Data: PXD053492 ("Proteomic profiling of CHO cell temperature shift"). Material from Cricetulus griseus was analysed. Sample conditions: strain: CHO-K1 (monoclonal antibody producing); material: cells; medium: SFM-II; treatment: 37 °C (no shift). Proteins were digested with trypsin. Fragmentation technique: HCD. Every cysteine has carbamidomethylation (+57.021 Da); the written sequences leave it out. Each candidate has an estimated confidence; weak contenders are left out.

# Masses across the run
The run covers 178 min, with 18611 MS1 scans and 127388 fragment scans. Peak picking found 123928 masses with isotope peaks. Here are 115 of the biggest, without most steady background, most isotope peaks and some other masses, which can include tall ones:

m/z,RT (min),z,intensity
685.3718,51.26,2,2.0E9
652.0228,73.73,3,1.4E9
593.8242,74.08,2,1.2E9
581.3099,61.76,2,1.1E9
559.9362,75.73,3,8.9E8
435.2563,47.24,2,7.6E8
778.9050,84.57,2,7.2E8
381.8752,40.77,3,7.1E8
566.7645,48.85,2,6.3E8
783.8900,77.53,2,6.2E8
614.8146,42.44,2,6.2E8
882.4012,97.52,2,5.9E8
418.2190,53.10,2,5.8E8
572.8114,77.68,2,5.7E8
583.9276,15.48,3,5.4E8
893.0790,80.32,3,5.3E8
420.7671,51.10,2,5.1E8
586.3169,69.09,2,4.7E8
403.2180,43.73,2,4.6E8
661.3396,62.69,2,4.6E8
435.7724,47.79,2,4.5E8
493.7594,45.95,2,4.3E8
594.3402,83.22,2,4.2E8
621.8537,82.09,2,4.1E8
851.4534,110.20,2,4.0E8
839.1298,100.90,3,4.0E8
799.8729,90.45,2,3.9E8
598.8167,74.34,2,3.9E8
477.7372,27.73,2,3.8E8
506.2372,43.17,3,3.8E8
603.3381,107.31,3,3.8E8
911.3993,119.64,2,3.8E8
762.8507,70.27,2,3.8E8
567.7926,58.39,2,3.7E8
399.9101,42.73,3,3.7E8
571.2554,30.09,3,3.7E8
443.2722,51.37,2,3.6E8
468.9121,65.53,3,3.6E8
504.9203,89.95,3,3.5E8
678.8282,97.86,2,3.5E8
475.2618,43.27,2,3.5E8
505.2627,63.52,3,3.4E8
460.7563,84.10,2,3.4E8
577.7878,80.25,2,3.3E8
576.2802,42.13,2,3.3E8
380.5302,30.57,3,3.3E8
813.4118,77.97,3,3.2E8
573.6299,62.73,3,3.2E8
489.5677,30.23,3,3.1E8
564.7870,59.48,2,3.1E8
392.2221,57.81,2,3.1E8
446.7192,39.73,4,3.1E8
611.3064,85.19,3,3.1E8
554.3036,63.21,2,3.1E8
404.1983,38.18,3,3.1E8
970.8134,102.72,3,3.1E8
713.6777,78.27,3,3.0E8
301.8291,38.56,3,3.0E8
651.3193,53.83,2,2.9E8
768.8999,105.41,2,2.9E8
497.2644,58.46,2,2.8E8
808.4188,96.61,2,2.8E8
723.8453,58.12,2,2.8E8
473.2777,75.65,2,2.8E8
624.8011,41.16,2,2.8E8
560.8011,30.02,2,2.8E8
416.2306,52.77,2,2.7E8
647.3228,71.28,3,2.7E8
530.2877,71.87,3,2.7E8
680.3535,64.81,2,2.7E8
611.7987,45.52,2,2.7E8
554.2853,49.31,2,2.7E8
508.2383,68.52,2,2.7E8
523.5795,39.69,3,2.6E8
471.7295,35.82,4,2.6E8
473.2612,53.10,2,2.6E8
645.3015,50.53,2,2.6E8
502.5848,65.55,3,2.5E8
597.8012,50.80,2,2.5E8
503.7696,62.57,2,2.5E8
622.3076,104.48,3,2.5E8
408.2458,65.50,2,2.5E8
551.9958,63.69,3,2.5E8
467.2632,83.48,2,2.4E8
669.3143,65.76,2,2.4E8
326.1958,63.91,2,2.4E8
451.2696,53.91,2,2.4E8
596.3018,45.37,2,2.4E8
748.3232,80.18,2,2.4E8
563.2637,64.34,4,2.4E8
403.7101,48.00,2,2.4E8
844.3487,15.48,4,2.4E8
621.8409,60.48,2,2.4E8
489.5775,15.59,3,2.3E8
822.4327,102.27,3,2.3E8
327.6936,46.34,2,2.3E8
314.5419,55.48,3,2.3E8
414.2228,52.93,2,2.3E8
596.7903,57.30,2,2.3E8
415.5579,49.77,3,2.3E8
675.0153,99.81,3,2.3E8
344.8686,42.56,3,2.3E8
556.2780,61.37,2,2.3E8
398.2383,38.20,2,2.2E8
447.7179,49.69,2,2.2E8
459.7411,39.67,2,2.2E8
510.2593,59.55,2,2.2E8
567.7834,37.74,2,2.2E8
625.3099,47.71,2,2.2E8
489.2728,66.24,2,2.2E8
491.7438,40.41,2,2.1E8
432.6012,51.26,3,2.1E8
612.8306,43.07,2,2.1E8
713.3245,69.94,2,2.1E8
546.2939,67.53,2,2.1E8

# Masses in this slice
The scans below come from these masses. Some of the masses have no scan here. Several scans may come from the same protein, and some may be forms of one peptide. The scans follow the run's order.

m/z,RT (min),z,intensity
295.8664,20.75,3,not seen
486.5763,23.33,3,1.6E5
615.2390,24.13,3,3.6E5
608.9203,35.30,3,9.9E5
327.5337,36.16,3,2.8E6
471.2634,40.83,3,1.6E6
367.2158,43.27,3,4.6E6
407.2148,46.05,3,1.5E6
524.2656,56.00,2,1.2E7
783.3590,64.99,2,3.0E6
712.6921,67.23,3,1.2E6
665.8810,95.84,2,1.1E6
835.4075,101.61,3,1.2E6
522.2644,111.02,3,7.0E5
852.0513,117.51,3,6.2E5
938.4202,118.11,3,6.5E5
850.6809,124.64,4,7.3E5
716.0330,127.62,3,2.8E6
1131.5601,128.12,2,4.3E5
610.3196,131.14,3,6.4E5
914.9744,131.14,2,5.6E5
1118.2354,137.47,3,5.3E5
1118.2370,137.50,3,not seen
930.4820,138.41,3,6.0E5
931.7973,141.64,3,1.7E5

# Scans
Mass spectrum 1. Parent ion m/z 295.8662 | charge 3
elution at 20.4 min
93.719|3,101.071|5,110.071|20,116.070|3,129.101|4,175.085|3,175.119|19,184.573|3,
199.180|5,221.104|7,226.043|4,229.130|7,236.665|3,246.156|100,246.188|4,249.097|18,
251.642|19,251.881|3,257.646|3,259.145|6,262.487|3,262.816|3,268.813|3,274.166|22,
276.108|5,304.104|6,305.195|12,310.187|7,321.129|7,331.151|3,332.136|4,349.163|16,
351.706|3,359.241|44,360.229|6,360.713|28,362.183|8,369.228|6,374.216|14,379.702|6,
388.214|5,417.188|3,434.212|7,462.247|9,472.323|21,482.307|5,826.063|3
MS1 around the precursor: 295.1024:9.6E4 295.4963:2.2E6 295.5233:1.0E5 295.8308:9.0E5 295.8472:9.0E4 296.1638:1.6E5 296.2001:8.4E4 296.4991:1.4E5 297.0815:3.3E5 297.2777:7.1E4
Peptide matches:
#1 KVVTVLAR	65%
#2 KQRLLAR isolated at M+1	10%
#3 anything else	25%
Another sequence also explains some of the peaks.
From: Dopamine beta-hydroxylase (Dbh, A0A9J7JMA2), if the peptide is right
Explained peaks, taking the likeliest candidate:
y1: 175.119
y2-NH3: 229.130
y2: 246.156
y3: 359.241

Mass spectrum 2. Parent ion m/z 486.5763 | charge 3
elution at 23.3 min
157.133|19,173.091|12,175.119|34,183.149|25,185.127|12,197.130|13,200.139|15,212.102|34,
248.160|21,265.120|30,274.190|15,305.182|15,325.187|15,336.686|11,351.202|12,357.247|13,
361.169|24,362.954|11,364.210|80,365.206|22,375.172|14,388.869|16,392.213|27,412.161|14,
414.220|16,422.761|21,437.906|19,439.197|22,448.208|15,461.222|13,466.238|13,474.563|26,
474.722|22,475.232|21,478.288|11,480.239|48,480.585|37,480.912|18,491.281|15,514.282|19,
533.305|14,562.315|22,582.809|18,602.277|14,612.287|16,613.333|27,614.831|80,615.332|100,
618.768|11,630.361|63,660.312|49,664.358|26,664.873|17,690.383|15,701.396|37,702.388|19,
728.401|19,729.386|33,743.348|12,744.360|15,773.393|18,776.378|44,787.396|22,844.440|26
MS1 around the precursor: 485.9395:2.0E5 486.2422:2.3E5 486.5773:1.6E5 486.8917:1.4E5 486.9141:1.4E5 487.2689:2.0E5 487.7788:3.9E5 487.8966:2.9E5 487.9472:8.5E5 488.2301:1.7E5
Peptide matches:
#1 EYHSLHQAVSSAK isolated at M+1	99%
From: E3 ubiquitin-protein ligase RNF213 (Rnf213, A0A9J7H2D3)
Explained peaks:
y2-H2O: 200.139
a2: 265.120
y3: 305.182
y7-H2O(2+): 336.686
b6-H2O(2+): 375.172
y4: 392.213
b3-H2O: 412.161
y8(2+): 414.220
b7-H2O(2+): 439.197
b7(2+): 448.208
internal SLHQ: 466.238
b8-H2O(2+): 474.722
precursor-H2O(3+): 480.239
y5: 491.281
y10(2+): 514.282
y6: 562.315
y11(2+): 582.809
b5-H2O: 612.287
y7: 690.383

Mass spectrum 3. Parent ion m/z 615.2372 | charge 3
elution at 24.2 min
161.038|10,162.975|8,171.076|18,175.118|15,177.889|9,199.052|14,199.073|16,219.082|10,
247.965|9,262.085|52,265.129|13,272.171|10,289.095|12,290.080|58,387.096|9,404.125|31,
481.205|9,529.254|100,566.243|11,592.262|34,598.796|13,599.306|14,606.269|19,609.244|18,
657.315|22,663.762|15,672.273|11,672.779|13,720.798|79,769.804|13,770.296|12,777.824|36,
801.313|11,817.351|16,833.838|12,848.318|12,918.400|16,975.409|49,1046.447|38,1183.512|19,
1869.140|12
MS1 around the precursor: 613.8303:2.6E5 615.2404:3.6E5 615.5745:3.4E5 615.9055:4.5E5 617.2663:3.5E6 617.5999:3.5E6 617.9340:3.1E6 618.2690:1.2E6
Peptide matches:
#1 CENPCHAGTCQPCPR	99%
From: NF-X1-type zinc finger protein NFXL1 isoform X1 (Nfxl1, A0A9J7F3X6)
Explained peaks:
y1: 175.118
a2: 262.085
y4(2+): 265.129
y2: 272.171
internal CQ: 289.095
b2: 290.080
b3-NH3: 387.096
b3: 404.125
y4: 529.254
y10(2+): 592.262
precursor-H2O(3+): 609.244
y5: 657.315
y11-NH3(2+): 663.762
y11(2+): 672.273
y11(2+) isotope: 672.779
y12(2+): 720.798
y13(2+): 777.824
y6: 817.351
y14-NH3(2+): 833.838
y7: 918.400
y8: 975.409
y9: 1046.447
y10: 1183.512

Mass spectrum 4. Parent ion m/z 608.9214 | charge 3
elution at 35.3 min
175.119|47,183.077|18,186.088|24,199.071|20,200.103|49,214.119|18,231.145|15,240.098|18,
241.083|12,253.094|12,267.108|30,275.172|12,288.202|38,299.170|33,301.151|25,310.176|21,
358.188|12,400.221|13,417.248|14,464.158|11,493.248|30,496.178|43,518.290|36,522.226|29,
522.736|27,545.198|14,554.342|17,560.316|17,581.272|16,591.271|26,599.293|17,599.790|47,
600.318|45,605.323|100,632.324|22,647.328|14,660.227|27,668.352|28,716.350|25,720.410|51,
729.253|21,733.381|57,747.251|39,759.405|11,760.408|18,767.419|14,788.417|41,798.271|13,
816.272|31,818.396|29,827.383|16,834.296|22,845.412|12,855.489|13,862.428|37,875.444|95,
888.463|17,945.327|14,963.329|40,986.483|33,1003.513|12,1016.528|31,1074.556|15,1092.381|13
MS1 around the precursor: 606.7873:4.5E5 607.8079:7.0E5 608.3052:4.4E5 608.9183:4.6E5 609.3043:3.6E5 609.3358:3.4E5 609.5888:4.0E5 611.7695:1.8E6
Peptide matches:
#1 HEYDDSSEEQSTEIR	99%
From: RNA-binding protein 10 (Rbm10, A0A8C2MGY5)
Explained peaks:
y1: 175.119
b2: 267.108
y2: 288.202
y6-H2O(2+): 358.188
y3-NH3: 400.221
y3: 417.248
y4: 518.290
b4: 545.198
y5: 605.323
b5: 660.227
y6-NH3: 716.350
b6-H2O: 729.253
y6: 733.381
b6: 747.251
b7-H2O: 816.272
b7: 834.296
y7-NH3: 845.412
y7: 862.428
b8-H2O: 945.327
b8: 963.329
b9: 1092.381
Further peaks fit a co-eluting peptide: AAAQSGVEDLQK [z=2] - b3 214.119, y2 275.172, y5 632.324, y7 788.417, y8 875.444

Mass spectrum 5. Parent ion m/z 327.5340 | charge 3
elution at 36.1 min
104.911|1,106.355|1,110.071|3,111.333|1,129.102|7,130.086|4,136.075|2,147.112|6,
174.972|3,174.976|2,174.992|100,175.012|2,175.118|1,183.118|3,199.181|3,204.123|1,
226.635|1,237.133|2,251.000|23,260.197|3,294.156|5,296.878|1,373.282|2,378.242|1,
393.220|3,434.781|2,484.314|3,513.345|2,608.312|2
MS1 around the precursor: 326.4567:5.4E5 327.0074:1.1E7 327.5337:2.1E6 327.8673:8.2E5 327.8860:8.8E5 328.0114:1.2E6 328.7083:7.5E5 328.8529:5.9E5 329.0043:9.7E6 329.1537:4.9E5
Peptide matches:
#1 VHGVSQLIK	99%
From: Leucine carboxyl methyltransferase 1 (Lcmt1, G3II57)
Explained peaks:
immonium H: 110.071
y1-H2O: 129.102
y1-NH3: 130.086
y1: 147.112
b2: 237.133
y2: 260.197
b3: 294.156
y3: 373.282
b4: 393.220
y4-NH3: 484.314
b6: 608.312

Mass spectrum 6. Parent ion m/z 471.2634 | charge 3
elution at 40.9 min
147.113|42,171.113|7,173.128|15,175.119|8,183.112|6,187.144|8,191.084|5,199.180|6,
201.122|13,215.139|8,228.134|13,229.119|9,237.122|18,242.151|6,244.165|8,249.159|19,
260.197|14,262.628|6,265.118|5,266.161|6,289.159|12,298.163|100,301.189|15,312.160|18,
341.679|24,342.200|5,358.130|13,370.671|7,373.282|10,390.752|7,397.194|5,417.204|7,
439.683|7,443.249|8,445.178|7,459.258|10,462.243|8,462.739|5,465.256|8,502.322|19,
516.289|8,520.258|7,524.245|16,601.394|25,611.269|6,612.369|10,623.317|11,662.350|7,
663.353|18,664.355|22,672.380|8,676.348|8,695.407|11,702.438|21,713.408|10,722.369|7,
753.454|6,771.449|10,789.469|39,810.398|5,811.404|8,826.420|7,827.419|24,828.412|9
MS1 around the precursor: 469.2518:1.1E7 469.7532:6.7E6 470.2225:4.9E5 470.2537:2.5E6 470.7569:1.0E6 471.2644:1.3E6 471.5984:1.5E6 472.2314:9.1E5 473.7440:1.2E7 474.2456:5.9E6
Peptide matches:
#1 HKEEVSTVELIK	99%
From: E3 ubiquitin-protein ligase RNF213 (Rnf213, A0A9J7H2D3)
Explained peaks:
y1: 147.113
y3(2+): 187.144
y2: 260.197
b4(2+): 262.628
b2: 266.161
b5(2+): 312.160
internal VEL: 342.200
y3: 373.282
b7-H2O(2+): 397.194
internal TVEL: 443.249
precursor-H2O(3+): 465.256
y4: 502.322
b9(2+): 520.258
b4: 524.245
y5: 601.394
b5: 623.317
y6: 702.438
y7-H2O: 771.449
y7: 789.469
b7: 811.404

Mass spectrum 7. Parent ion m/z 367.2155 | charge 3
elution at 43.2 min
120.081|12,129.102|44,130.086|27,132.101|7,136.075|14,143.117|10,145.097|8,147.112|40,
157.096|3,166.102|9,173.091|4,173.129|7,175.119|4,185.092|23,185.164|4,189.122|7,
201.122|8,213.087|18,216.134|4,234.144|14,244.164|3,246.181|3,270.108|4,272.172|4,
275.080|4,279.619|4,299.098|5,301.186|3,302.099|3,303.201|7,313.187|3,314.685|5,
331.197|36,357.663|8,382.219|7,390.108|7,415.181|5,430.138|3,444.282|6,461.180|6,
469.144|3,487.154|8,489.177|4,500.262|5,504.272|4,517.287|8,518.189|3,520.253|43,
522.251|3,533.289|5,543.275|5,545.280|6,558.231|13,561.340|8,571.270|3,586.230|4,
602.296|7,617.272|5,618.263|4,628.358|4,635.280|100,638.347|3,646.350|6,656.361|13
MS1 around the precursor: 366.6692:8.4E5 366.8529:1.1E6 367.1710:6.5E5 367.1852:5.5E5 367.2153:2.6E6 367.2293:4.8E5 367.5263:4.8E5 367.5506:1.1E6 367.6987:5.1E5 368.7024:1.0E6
Peptide matches:
#1 LKDEGLLPSK	99%
From: Leucine carboxyl methyltransferase 1 (Lcmt1, G3II57)
Explained peaks:
y1-H2O: 129.102
y1-NH3: 130.086
y1: 147.112
y3-H2O(2+): 157.096
y3(2+): 166.102
y2-H2O: 216.134
y2: 234.144
internal DEG: 302.099
y3-H2O: 313.187
y3: 331.197
internal DEGL: 415.181
y4: 444.282
b5: 543.275
b6-H2O: 638.347
b6: 656.361

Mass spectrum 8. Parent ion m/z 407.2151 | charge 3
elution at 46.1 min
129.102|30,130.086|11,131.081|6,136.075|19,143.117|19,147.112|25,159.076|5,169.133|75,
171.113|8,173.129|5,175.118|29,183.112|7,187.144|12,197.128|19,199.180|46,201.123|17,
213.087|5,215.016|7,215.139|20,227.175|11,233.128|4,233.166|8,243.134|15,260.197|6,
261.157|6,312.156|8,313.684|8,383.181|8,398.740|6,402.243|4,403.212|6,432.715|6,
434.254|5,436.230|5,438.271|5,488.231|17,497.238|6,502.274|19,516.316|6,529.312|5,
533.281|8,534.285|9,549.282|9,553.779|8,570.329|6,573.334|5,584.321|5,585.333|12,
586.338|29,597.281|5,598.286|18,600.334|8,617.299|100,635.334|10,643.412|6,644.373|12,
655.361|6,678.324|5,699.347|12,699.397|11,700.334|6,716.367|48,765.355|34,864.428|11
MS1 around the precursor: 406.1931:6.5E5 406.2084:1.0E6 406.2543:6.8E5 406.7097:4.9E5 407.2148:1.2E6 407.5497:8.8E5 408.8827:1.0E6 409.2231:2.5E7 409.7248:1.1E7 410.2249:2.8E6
Peptide matches:
#1 ILEVSEDMKR	99%
From: Breast cancer anti-estrogen resistance protein 3 homolog isoform X5 (LOC100758812, A0A9J7J6G6)
Explained peaks:
y1: 175.118
a2: 199.180
b2: 227.175
y6(2+): 383.181
y7(2+): 432.715
y3: 434.254
y8-H2O(2+): 488.231
y8(2+): 497.238
y4: 549.282
y9(2+): 553.779
y5: 678.324
y6: 765.355
y7: 864.428

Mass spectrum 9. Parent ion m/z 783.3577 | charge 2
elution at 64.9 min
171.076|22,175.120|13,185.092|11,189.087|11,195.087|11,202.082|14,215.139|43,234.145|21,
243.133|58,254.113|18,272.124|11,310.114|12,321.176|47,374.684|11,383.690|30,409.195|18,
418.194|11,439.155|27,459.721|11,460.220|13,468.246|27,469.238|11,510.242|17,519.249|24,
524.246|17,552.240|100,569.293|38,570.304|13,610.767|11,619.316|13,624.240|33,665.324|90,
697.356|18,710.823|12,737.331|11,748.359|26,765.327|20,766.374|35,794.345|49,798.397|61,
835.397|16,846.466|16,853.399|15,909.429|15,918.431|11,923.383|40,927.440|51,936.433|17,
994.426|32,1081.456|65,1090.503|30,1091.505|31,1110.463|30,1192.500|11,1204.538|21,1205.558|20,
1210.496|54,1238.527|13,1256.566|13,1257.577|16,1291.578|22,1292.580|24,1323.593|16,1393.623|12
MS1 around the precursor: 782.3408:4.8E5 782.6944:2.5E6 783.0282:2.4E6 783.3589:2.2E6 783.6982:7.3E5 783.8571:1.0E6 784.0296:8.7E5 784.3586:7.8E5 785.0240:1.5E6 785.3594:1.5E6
Peptide matches:
#1 ELIESAEGICSSDR	99%
From: E3 ubiquitin-protein ligase RNF213 (Rnf213, A0A9J7H2D3)
Explained peaks:
y1: 175.120
a2: 215.139
b2: 243.133
y5: 624.240
y6: 737.331
y7: 794.345
y8: 923.383
y9: 994.426
y10: 1081.456
y11-H2O: 1192.500
y11: 1210.496
y12: 1323.593
Further peaks fit a co-eluting peptide: HGDEIITSTTSNYETQTFSSK [z=3] - b2 195.087, y2 234.145, b3 310.114, y3 321.176, b4 439.155, y4 468.246, b5 552.240, y5 569.293, b6 665.324, b7 766.374, y7 798.397, b8 853.399, y8 927.440, y9 1090.503, y10 1204.538, b12 1256.566, y11 1291.578

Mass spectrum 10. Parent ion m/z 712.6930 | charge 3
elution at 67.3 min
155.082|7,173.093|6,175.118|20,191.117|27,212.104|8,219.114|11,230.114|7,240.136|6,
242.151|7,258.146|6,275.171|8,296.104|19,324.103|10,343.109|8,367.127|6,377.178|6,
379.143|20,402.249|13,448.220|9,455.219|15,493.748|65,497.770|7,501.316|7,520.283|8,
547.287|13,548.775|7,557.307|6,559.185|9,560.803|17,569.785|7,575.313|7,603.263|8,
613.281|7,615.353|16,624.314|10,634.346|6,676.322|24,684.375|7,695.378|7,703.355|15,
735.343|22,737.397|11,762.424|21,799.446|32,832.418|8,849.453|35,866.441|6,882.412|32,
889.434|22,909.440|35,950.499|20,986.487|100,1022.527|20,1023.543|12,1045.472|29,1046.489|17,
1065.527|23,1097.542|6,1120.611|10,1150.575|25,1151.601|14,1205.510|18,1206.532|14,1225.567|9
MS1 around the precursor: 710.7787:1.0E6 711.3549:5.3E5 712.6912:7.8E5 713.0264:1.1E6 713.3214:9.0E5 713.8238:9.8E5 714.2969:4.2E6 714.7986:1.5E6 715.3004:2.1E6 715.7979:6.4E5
Peptide matches:
#1 TQTGHVLGDLQPGGVEVASDR	99%
From: E3 ubiquitin-protein ligase RNF213 (Rnf213, A0A9J7H2D3)
Explained peaks:
internal PG: 155.082
y1: 175.118
b2-H2O: 212.104
b2: 230.114
internal VAS-H2O: 240.136
internal LQ: 242.151
internal VAS: 258.146
y3: 377.178
y4: 448.220
b9(2+): 455.219
y10(2+): 493.748
y5: 547.287
y11-H2O(2+): 548.775
b6: 624.314
y6: 676.322
b7: 737.397
y8: 832.418
y17-NH3(2+): 866.441
y9: 889.434
b9: 909.440
y10: 986.487
b10: 1022.527
b11: 1150.575

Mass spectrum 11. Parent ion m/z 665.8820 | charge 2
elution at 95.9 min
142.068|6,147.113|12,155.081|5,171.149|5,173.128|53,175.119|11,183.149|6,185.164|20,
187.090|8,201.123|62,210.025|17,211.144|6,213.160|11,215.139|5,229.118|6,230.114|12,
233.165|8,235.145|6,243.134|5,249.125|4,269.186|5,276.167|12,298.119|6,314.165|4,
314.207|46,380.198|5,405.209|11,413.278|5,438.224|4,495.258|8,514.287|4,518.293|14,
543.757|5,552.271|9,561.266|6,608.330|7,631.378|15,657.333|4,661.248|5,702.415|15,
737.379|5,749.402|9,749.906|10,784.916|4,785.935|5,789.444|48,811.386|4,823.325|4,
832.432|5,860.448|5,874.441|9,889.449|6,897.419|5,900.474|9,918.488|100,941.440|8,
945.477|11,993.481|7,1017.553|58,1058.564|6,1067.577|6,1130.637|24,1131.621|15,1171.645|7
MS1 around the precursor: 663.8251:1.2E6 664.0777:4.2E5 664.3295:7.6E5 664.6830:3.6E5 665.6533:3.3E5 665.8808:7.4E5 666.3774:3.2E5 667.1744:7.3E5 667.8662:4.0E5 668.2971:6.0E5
Peptide matches:
#1 SLLVESALLETR	99%
From: E3 ubiquitin-protein ligase RNF213 (Rnf213, A0A9J7H2D3)
Explained peaks:
a2: 173.128
y1: 175.119
internal LV-CO: 185.164
b2: 201.123
internal LV: 213.160
internal LE-CO: 215.139
internal VE: 229.118
internal LE: 243.134
y2: 276.167
b3: 314.207
y3: 405.209
b4: 413.278
y4: 518.293
y5: 631.378
y6: 702.415
y7: 789.444
y8-H2O: 900.474
y8: 918.488
y9: 1017.553
y10: 1130.637

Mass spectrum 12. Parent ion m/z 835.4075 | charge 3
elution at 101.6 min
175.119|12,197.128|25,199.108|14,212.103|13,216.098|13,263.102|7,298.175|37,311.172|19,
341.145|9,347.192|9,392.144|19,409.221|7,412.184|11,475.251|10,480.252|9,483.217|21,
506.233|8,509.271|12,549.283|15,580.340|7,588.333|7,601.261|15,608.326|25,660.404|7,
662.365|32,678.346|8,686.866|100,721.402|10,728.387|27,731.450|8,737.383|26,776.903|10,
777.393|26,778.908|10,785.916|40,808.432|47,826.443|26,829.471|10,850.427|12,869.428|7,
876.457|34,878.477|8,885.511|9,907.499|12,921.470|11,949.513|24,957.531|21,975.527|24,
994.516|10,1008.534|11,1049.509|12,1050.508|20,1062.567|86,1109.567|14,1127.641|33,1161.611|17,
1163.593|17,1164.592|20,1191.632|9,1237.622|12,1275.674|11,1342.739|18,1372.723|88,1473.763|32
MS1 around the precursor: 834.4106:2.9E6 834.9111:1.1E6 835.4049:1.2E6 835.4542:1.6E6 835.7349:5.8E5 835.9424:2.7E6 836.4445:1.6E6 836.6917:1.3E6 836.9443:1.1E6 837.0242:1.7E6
Peptide matches:
#1 GDPAAAGPEASLETGADSVSLQAFSR	90%
From: RNA-binding protein 10 (Rbm10, A0A8C2MGY5)
Explained peaks:
y1: 175.119
b4: 341.145
y3: 409.221
b5: 412.184
y4: 480.252
b6: 483.217
y5: 608.326
y6: 721.402
y7: 808.432
y8: 907.499
y9: 994.516
y10: 1109.567
y12: 1237.622

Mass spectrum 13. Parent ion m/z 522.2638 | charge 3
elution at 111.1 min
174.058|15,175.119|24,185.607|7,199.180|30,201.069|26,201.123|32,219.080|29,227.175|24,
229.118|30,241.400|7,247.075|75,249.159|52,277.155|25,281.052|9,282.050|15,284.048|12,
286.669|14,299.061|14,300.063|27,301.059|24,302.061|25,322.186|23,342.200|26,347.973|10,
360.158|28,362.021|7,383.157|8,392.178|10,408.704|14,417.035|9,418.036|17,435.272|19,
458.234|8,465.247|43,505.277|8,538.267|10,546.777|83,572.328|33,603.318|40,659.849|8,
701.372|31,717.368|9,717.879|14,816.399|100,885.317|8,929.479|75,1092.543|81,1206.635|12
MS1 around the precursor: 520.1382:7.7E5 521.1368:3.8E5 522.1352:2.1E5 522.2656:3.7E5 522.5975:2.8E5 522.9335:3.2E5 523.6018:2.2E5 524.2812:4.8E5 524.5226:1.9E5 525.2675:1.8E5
Peptide matches:
#1 MDLLYLDEHLFR	99%
From: E3 ubiquitin-protein ligase RNF213 (Rnf213, A0A9J7H2D3)
Explained peaks:
y1: 175.119
internal LL-CO: 199.180
internal DL-CO: 201.123
a2: 219.080
internal LL: 227.175
internal DL: 229.118
b2: 247.075
internal LY-CO: 249.159
internal LY: 277.155
y4(2+): 286.669
y2: 322.186
internal DLL: 342.200
b3: 360.158
internal YLD: 392.178
y6(2+): 408.704
y3: 435.272
y7(2+): 465.247
y8-NH3(2+): 538.267
y8(2+): 546.777
y4: 572.328
y9(2+): 603.318
y5: 701.372
y11(2+): 717.368
y6: 816.399
y7: 929.479
y8: 1092.543

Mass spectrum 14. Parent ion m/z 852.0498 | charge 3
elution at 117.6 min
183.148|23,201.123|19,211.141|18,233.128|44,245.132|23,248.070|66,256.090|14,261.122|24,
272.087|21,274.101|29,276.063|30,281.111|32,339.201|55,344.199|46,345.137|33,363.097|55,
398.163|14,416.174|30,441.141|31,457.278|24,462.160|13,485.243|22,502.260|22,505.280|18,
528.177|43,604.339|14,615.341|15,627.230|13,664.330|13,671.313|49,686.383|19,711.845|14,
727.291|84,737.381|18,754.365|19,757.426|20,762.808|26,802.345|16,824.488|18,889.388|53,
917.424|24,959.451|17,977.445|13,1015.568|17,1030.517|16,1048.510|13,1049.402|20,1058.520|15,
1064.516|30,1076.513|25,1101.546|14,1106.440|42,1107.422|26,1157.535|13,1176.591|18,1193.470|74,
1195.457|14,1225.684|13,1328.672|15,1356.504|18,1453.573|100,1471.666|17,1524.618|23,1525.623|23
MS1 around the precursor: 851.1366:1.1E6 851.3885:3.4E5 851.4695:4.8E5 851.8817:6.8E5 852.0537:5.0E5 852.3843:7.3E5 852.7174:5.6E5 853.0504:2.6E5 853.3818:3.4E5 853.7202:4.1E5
Peptide matches:
#1 ASDAAPLQYLAPYSGCSMGEYFR	99%
From: ATP synthase subunit alpha (Atp5f1a, A0A061ICE4)
Explained peaks:
internal PL-CO: 183.148
internal PL: 211.141
internal PY-CO: 233.128
internal CS: 248.070
b3-H2O: 256.090
internal PY: 261.122
b3: 274.101
internal PLQ: 339.201
b4: 345.137
b5-H2O: 398.163
b5: 416.174
y3: 485.243
internal PLQY: 502.260
internal PLQYL: 615.341
y5: 671.313
internal PLQYLA: 686.383
y12(2+): 727.291
b8: 754.365
y13(2+): 762.808
y6: 802.345
y7: 889.388
b9: 917.424
b10: 1030.517
y8: 1049.402
b11: 1101.546
y9: 1106.440
y10: 1193.470
y11: 1356.504
y12: 1453.573
y13: 1524.618
y13 isotope: 1525.623

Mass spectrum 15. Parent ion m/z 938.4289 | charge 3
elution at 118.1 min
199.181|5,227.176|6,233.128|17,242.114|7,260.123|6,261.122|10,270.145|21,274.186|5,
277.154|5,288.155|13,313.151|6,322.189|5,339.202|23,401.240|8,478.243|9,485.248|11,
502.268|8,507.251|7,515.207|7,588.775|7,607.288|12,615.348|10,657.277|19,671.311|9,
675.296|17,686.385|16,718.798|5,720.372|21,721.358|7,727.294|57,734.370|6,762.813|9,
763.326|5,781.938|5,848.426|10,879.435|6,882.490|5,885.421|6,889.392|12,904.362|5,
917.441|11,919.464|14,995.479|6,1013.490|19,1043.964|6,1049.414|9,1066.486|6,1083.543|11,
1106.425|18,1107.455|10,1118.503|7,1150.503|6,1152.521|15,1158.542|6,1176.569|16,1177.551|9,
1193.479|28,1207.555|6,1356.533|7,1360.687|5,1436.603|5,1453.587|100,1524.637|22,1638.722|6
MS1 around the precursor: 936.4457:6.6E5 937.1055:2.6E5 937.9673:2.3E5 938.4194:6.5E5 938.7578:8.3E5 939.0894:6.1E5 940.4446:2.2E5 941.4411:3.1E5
Against scan 14, this peptide measures about 259.14 Da heavier. The peaks in common include scan 14's y8, y9, y10, y11, y12, y12(2+), y13 and y13(2+). Moved by the same mass: that scan's b5 to 675.296 (b8 here), b8 to 1013.490 (b11 here), b9 to 1176.569 (b12 here), b11 to 1360.687 (b14 here).
Peptide matches:
#1 SATASDAAPLQYLAPYSGCSMGEYFR	90%
From: ATP synthase subunit alpha (Atp5f1a, A0A061ICE4)
Explained peaks:
internal PY-CO: 233.128
b3-H2O: 242.114
b3: 260.123
internal PY: 261.122
internal YL: 277.154
b4-H2O: 313.151
y2: 322.189
internal PLQ: 339.202
y3: 485.248
internal PLQY: 502.268
b6-H2O: 515.207
internal PLQYL: 615.348
b8-H2O: 657.277
y5: 671.311
b8: 675.296
internal PLQYLA: 686.385
y12-NH3(2+): 718.798
y12(2+): 727.294
y13(2+): 762.813
b10: 885.421
y7: 889.392
b11-H2O: 995.479
b11: 1013.490
y8: 1049.414
y9: 1106.425
b12-H2O: 1158.542
b12: 1176.569
y10: 1193.479
y11: 1356.533
b14: 1360.687
y12: 1453.587
y13: 1524.637

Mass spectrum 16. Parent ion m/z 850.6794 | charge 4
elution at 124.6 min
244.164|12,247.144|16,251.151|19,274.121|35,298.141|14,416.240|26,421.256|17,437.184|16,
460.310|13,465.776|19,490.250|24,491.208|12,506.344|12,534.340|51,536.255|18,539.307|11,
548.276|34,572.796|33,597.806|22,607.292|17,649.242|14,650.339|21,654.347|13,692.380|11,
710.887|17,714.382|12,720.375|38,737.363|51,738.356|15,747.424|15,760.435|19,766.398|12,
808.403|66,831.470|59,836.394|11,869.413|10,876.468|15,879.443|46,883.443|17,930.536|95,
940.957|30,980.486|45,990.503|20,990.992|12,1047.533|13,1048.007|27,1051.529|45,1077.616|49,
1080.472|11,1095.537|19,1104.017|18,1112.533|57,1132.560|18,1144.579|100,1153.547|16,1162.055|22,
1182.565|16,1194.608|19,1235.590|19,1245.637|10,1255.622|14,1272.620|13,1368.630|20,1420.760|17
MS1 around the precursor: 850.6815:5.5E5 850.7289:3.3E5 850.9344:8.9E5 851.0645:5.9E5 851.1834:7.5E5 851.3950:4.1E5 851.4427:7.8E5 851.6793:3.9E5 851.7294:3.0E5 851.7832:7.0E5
Peptide matches:
#1 IHLGIPEAVFVEDVDSFMKQPGNETADTVLK	99%
From: Prefoldin subunit 3 (Vbp1, A0A061HZ44)
Explained peaks:
internal VF: 247.144
b2: 251.151
internal PEA: 298.141
b8(2+): 416.240
b4: 421.256
y4: 460.310
b9(2+): 465.776
a5: 506.344
b5: 534.340
b10(2+): 539.307
y11(2+): 572.796
b13(2+): 710.887
y7: 747.424
b7: 760.435
y14(2+): 766.398
b8: 831.470
y8: 876.468
y16(2+): 883.443
b9: 930.536
y17(2+): 940.957
y9: 990.503
y10: 1047.533
y19(2+): 1048.007
b10: 1077.616
y20-NH3(2+): 1104.017
y20(2+): 1112.533
y11: 1144.579
y21-NH3(2+): 1153.547
y21(2+): 1162.055
y22(2+): 1235.590
y12-NH3: 1255.622
y12: 1272.620
b13: 1420.760
Further peaks fit a co-eluting peptide: LCYVALDFEQEMATAASSSSLEK [z=3] - b2 274.121, b3 437.184, b4 536.255, b5 607.292, y6 650.339, b6 720.375, y7 737.363, y8 808.403, y9 879.443, y10 980.486, y11 1051.529, y12 1182.565

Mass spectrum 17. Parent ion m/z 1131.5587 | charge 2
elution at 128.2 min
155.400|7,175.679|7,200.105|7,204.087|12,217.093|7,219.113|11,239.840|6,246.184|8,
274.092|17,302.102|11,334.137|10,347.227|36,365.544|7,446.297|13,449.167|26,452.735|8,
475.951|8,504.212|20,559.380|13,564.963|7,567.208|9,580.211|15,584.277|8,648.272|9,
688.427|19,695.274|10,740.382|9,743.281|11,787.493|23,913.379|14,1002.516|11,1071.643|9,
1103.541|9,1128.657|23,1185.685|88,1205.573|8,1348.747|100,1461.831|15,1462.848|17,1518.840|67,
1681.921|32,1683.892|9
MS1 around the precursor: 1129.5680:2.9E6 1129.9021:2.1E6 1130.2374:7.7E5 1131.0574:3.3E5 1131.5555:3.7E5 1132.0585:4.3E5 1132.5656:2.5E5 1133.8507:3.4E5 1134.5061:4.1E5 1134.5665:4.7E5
Peptide matches:
#1 FADDMYGLYGGNAVVELVTVK isolated at M+1	99%
From: Renin receptor (Atp6ap2, A0A9J7JZI9)
Explained peaks:
b2: 219.113
y2: 246.184
b3: 334.137
y3: 347.227
y4: 446.297
b4: 449.167
y5: 559.380
b5: 580.211
y6: 688.427
b6: 743.281
y7: 787.493
b8: 913.379
y10: 1071.643
y11: 1128.657
y12: 1185.685
y13: 1348.747
y14: 1461.831
y15: 1518.840
y16: 1681.921

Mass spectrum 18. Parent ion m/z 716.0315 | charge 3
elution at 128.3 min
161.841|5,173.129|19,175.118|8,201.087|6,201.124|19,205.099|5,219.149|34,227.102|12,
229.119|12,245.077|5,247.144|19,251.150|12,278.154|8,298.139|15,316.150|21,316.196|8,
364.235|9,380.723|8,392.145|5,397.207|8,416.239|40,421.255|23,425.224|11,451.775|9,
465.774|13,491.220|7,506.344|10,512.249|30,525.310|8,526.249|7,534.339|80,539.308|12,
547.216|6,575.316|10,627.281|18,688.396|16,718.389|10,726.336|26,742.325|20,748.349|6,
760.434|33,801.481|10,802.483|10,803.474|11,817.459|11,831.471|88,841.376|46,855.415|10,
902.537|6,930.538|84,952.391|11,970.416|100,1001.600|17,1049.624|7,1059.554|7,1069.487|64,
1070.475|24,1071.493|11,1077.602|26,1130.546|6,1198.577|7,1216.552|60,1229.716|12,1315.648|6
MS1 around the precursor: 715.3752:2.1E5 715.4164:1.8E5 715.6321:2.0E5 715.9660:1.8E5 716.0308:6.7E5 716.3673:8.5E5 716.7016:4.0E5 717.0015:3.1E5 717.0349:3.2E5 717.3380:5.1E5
Against scan 16, this peptide measures about 1253.62 Da lighter. Recurring here: that scan's b5, b7, b8, b8(2+), b9, b9(2+), b10 and b10(2+).
Peptide matches:
#1 IHLGIPEAVFVEDVDSFMK	99%
From: Prefoldin subunit 3 (Vbp1, A0A061HZ44)
Explained peaks:
internal EA: 201.087
internal VE-CO: 201.124
internal VF-CO: 219.149
internal PE: 227.102
internal VE: 229.119
internal ED: 245.077
internal VF: 247.144
b2: 251.150
y2: 278.154
internal PEA: 298.139
b6(2+): 316.196
b3: 364.235
b7(2+): 380.723
internal GIPE: 397.207
b8(2+): 416.239
b4: 421.255
y3: 425.224
b9(2+): 465.774
a5: 506.344
y4: 512.249
b5: 534.339
b10(2+): 539.308
y5: 627.281
b7: 760.434
a8: 803.474
b8: 831.471
y7: 841.376
b9: 930.538
y8: 970.416
y9: 1069.487
b10: 1077.602
y10: 1216.552

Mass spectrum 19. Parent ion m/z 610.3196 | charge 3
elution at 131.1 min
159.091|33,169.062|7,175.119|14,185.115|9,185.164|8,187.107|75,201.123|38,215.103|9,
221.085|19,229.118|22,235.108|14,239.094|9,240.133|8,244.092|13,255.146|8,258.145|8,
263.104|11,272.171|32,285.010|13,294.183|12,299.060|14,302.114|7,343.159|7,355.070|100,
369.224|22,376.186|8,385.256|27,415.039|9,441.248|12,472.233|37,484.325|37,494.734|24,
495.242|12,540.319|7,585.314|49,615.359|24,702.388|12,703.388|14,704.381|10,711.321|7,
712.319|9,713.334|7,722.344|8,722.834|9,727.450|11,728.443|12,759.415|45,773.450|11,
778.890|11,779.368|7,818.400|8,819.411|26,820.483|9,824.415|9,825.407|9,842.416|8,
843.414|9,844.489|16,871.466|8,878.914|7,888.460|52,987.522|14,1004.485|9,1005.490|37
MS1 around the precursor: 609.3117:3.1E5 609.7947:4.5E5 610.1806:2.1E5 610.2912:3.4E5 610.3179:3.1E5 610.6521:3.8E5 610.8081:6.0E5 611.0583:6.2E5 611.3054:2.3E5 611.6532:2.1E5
Peptide matches:
#1 DLNELGSLVEGSMVIPR	99%
From: E3 ubiquitin-protein ligase RNF213 (Rnf213, A0A9J7H2D3)
Explained peaks:
y1: 175.119
a2: 201.123
b2: 229.118
internal LGS-H2O: 240.133
y2-NH3: 255.146
internal LGS: 258.145
y2: 272.171
b3: 343.159
y3: 385.256
y4: 484.325
y11-H2O(2+): 585.314
y5: 615.359
y6: 702.388
b7-H2O: 711.321
b7-NH3: 712.319
y7: 759.415
b8-H2O: 824.415
b8-NH3: 825.407
b8: 842.416
y8: 888.460
y9: 987.522
Further peaks fit a co-eluting peptide: DVWDYVFFK [z=2] - b2 215.103, y2 294.183, y3 441.248, y4 540.319, y6 818.400, y7 1004.485

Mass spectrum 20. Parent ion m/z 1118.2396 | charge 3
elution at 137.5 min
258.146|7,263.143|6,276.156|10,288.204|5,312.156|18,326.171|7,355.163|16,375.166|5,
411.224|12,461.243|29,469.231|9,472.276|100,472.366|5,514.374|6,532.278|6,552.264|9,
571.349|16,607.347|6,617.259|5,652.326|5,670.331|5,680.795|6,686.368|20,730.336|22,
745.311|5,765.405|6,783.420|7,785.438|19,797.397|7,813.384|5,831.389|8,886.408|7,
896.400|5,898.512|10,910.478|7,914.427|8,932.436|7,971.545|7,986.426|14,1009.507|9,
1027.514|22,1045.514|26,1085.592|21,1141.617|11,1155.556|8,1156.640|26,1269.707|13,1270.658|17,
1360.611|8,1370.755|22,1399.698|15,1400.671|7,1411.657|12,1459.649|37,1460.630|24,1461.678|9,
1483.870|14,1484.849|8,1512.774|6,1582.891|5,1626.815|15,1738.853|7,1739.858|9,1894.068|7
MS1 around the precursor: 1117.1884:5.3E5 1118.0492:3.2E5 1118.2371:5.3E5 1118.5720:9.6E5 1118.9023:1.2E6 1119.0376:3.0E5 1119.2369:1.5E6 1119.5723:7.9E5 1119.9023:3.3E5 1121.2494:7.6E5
Peptide matches:
#1 ATMESHLDTPYNVPDVVITIANNDIDLIIR	90%
From: Protein-serine/threonine kinase (Bckdk, A0A3L7I1E7)
Explained peaks:
y2: 288.204
internal VPD: 312.156
internal PYN: 375.166
internal VPDV: 411.224
y4: 514.374
b12(2+): 680.795
b13(2+): 730.336
y8: 971.545
b9: 986.426
y9: 1085.592
y10: 1156.640
y11: 1269.707
b12: 1360.611
y12: 1370.755
b26-NH3(2+): 1411.657
b13: 1459.649
y13: 1483.870
y14: 1582.891
y17: 1894.068

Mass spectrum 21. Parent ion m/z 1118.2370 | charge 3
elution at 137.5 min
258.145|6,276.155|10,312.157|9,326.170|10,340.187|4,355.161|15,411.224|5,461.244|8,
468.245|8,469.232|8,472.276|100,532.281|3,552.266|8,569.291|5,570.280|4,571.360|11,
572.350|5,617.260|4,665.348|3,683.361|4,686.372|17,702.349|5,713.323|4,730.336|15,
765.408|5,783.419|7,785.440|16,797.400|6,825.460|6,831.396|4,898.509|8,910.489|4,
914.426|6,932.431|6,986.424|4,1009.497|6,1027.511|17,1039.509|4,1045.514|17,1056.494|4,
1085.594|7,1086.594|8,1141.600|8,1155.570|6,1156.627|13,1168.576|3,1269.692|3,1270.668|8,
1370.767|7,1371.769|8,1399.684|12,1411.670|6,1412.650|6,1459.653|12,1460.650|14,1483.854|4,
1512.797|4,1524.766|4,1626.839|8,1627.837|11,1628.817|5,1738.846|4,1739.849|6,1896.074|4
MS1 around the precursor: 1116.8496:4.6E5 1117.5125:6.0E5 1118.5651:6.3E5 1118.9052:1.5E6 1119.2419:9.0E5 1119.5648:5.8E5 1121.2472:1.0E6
The same precursor as scan 20 and at about the same time. Shared peaks include scan 20's b9, b13, b13(2+), y9, y10, y11, y12 and y13.
Peptide matches:
#1 ATMESHLDTPYNVPDVVITIANNDIDLIIR	60%
#2 anything else	40%
From: Protein-serine/threonine kinase (Bckdk, A0A3L7I1E7), if the peptide is right
Explained peaks:
b13(2+): 730.336
b9: 986.424
y9: 1085.594
y9 isotope: 1086.594
y10: 1156.627
y11: 1269.692
y12: 1370.767
y12 isotope: 1371.769
b26-NH3(2+): 1411.670
b13: 1459.653
b13 isotope: 1460.650
y13: 1483.854
b28-NH3(2+): 1524.766

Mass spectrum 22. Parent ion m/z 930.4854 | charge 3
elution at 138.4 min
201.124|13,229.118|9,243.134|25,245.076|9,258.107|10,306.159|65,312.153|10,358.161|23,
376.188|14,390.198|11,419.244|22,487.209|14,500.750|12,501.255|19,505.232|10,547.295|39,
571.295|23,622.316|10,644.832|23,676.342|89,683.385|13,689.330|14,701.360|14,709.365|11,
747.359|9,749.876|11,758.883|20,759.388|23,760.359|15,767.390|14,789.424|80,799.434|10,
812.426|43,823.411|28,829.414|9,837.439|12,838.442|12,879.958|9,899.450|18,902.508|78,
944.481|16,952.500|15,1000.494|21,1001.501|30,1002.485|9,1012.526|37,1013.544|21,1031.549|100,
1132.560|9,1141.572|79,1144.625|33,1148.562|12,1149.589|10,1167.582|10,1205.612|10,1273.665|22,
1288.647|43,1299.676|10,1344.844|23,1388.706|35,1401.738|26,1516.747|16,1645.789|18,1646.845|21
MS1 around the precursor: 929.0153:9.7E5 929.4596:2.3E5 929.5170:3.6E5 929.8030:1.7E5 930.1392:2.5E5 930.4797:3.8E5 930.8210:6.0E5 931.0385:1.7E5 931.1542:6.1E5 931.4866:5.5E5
Peptide matches:
#1 AEVNRIESLEFLDELELLEQLMR	99%
From: Leucine carboxyl methyltransferase 1 (Lcmt1, G3II57)
Explained peaks:
internal SL: 201.124
internal EV: 229.118
internal IE: 243.134
internal DE: 245.076
internal EQ: 258.107
y2: 306.159
internal LDE: 358.161
internal FLD: 376.188
internal LEF: 390.198
y3: 419.244
y4: 547.295
b10(2+): 571.295
b11(2+): 644.832
y5: 676.342
b6: 683.385
b12(2+): 701.360
b13-H2O(2+): 749.876
b13(2+): 758.883
b13(2+) isotope: 759.388
y6: 789.424
b7: 812.426
b14(2+): 823.411
b15(2+): 879.958
b8: 899.450
y7: 902.508
b16(2+): 944.481
b9: 1012.526
y8-H2O: 1013.544
y8: 1031.549
b10: 1141.572
y9: 1144.625
y10: 1273.665
b11: 1288.647
b22-NH3(2+): 1299.676
y11: 1388.706
b12: 1401.738
b13: 1516.747
b14: 1645.789

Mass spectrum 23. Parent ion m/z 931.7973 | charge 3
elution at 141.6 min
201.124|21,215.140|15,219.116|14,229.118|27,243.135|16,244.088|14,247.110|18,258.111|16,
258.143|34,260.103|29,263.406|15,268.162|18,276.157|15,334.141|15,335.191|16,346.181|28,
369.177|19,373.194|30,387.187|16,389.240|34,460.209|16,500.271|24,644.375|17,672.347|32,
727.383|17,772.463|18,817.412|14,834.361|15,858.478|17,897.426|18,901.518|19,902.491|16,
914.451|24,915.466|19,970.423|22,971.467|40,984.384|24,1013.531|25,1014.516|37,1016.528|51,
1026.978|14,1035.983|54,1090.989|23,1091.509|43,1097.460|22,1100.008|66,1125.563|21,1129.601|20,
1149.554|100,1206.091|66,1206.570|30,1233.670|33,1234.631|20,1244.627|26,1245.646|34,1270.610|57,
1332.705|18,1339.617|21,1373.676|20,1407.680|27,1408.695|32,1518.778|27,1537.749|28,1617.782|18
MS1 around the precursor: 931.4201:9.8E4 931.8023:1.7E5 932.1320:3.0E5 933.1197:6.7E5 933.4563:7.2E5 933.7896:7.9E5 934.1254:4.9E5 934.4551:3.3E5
Peptide matches:
#1 VCLWLGANVMLEYDIDEAQALLEK	99%
From: Prefoldin subunit 3 (Vbp1, A0A061HZ44)
Explained peaks:
y2-H2O: 258.143
b2: 260.103
y2: 276.157
b3: 373.194
y3: 389.240
b5: 672.347
y7: 772.463
b8-NH3: 897.426
b8: 914.451
b9: 1013.531
y9: 1016.528
y10: 1129.601
y11: 1244.627
y12: 1407.680
y12 isotope: 1408.695

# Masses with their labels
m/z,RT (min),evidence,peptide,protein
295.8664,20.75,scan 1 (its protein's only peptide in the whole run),KVVTVLAR (uncertain),"Dbh, if the peptide is right (rests on one peptide)"
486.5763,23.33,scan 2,EYHSLHQAVSSAK isolated at M+1,Rnf213
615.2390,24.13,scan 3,CENPCHAGTCQPCPR,Nfxl1
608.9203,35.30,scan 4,HEYDDSSEEQSTEIR,Rbm10
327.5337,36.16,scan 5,VHGVSQLIK,Lcmt1
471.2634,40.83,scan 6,HKEEVSTVELIK,Rnf213
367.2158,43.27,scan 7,LKDEGLLPSK,Lcmt1
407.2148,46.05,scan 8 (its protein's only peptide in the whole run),ILEVSEDMKR,Breast cancer anti-estrogen resistance protein 3 homolog isoform X5 (A0A9J7J6G6) (rests on one peptide)
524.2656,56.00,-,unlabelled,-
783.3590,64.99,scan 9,ELIESAEGICSSDR,Rnf213
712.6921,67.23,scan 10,TQTGHVLGDLQPGGVEVASDR,Rnf213
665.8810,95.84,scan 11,SLLVESALLETR,Rnf213
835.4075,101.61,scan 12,GDPAAAGPEASLETGADSVSLQAFSR,Rbm10
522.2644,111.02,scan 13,MDLLYLDEHLFR,Rnf213
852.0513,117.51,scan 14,ASDAAPLQYLAPYSGCSMGEYFR,Atp5f1a
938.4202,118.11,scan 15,SATASDAAPLQYLAPYSGCSMGEYFR,Atp5f1a
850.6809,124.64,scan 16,IHLGIPEAVFVEDVDSFMKQPGNETADTVLK,Vbp1
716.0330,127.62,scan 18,IHLGIPEAVFVEDVDSFMK,Vbp1
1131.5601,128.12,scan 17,FADDMYGLYGGNAVVELVTVK isolated at M+1,Atp6ap2
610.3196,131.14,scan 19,DLNELGSLVEGSMVIPR,Rnf213
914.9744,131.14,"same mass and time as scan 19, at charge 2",DLNELGSLVEGSMVIPR,Rnf213
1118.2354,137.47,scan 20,ATMESHLDTPYNVPDVVITIANNDIDLIIR,Bckdk
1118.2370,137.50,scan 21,ATMESHLDTPYNVPDVVITIANNDIDLIIR (uncertain),"Bckdk, if the peptide is right"
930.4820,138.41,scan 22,AEVNRIESLEFLDELELLEQLMR,Lcmt1
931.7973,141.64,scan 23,VCLWLGANVMLEYDIDEAQALLEK,Vbp1

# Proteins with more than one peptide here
- Scans 2, 6, 9, 10, 11, 13 and 19: 7 peptides of E3 ubiquitin-protein ligase RNF213 (Rnf213, A0A9J7H2D3). These scans cover residues 452-468, 511-522, 782-793, 1368-1380, 2934-2947, 3033-3044 and 4561-4581 of its 5214 residues.
- Scans 4 and 12: 2 peptides of RNA-binding protein 10 (Rbm10, A0A8C2MGY5). These scans cover residues 55-69 and 395-420 of its 852 residues.
- Scans 5, 7 and 22: 3 peptides of Leucine carboxyl methyltransferase 1 (Lcmt1, G3II57). These scans cover residues 68-76, 102-111 and 285-307 of its 328 residues.
- Scans 14 and 15: 2 peptides of ATP synthase subunit alpha (Atp5f1a, A0A061ICE4). These scans cover residues 276-301 of its 553 residues.
- Scans 16, 18 and 23: 3 peptides of Prefoldin subunit 3 (Vbp1, A0A061HZ44). These scans cover residues 20-50 and 122-145 of its 196 residues.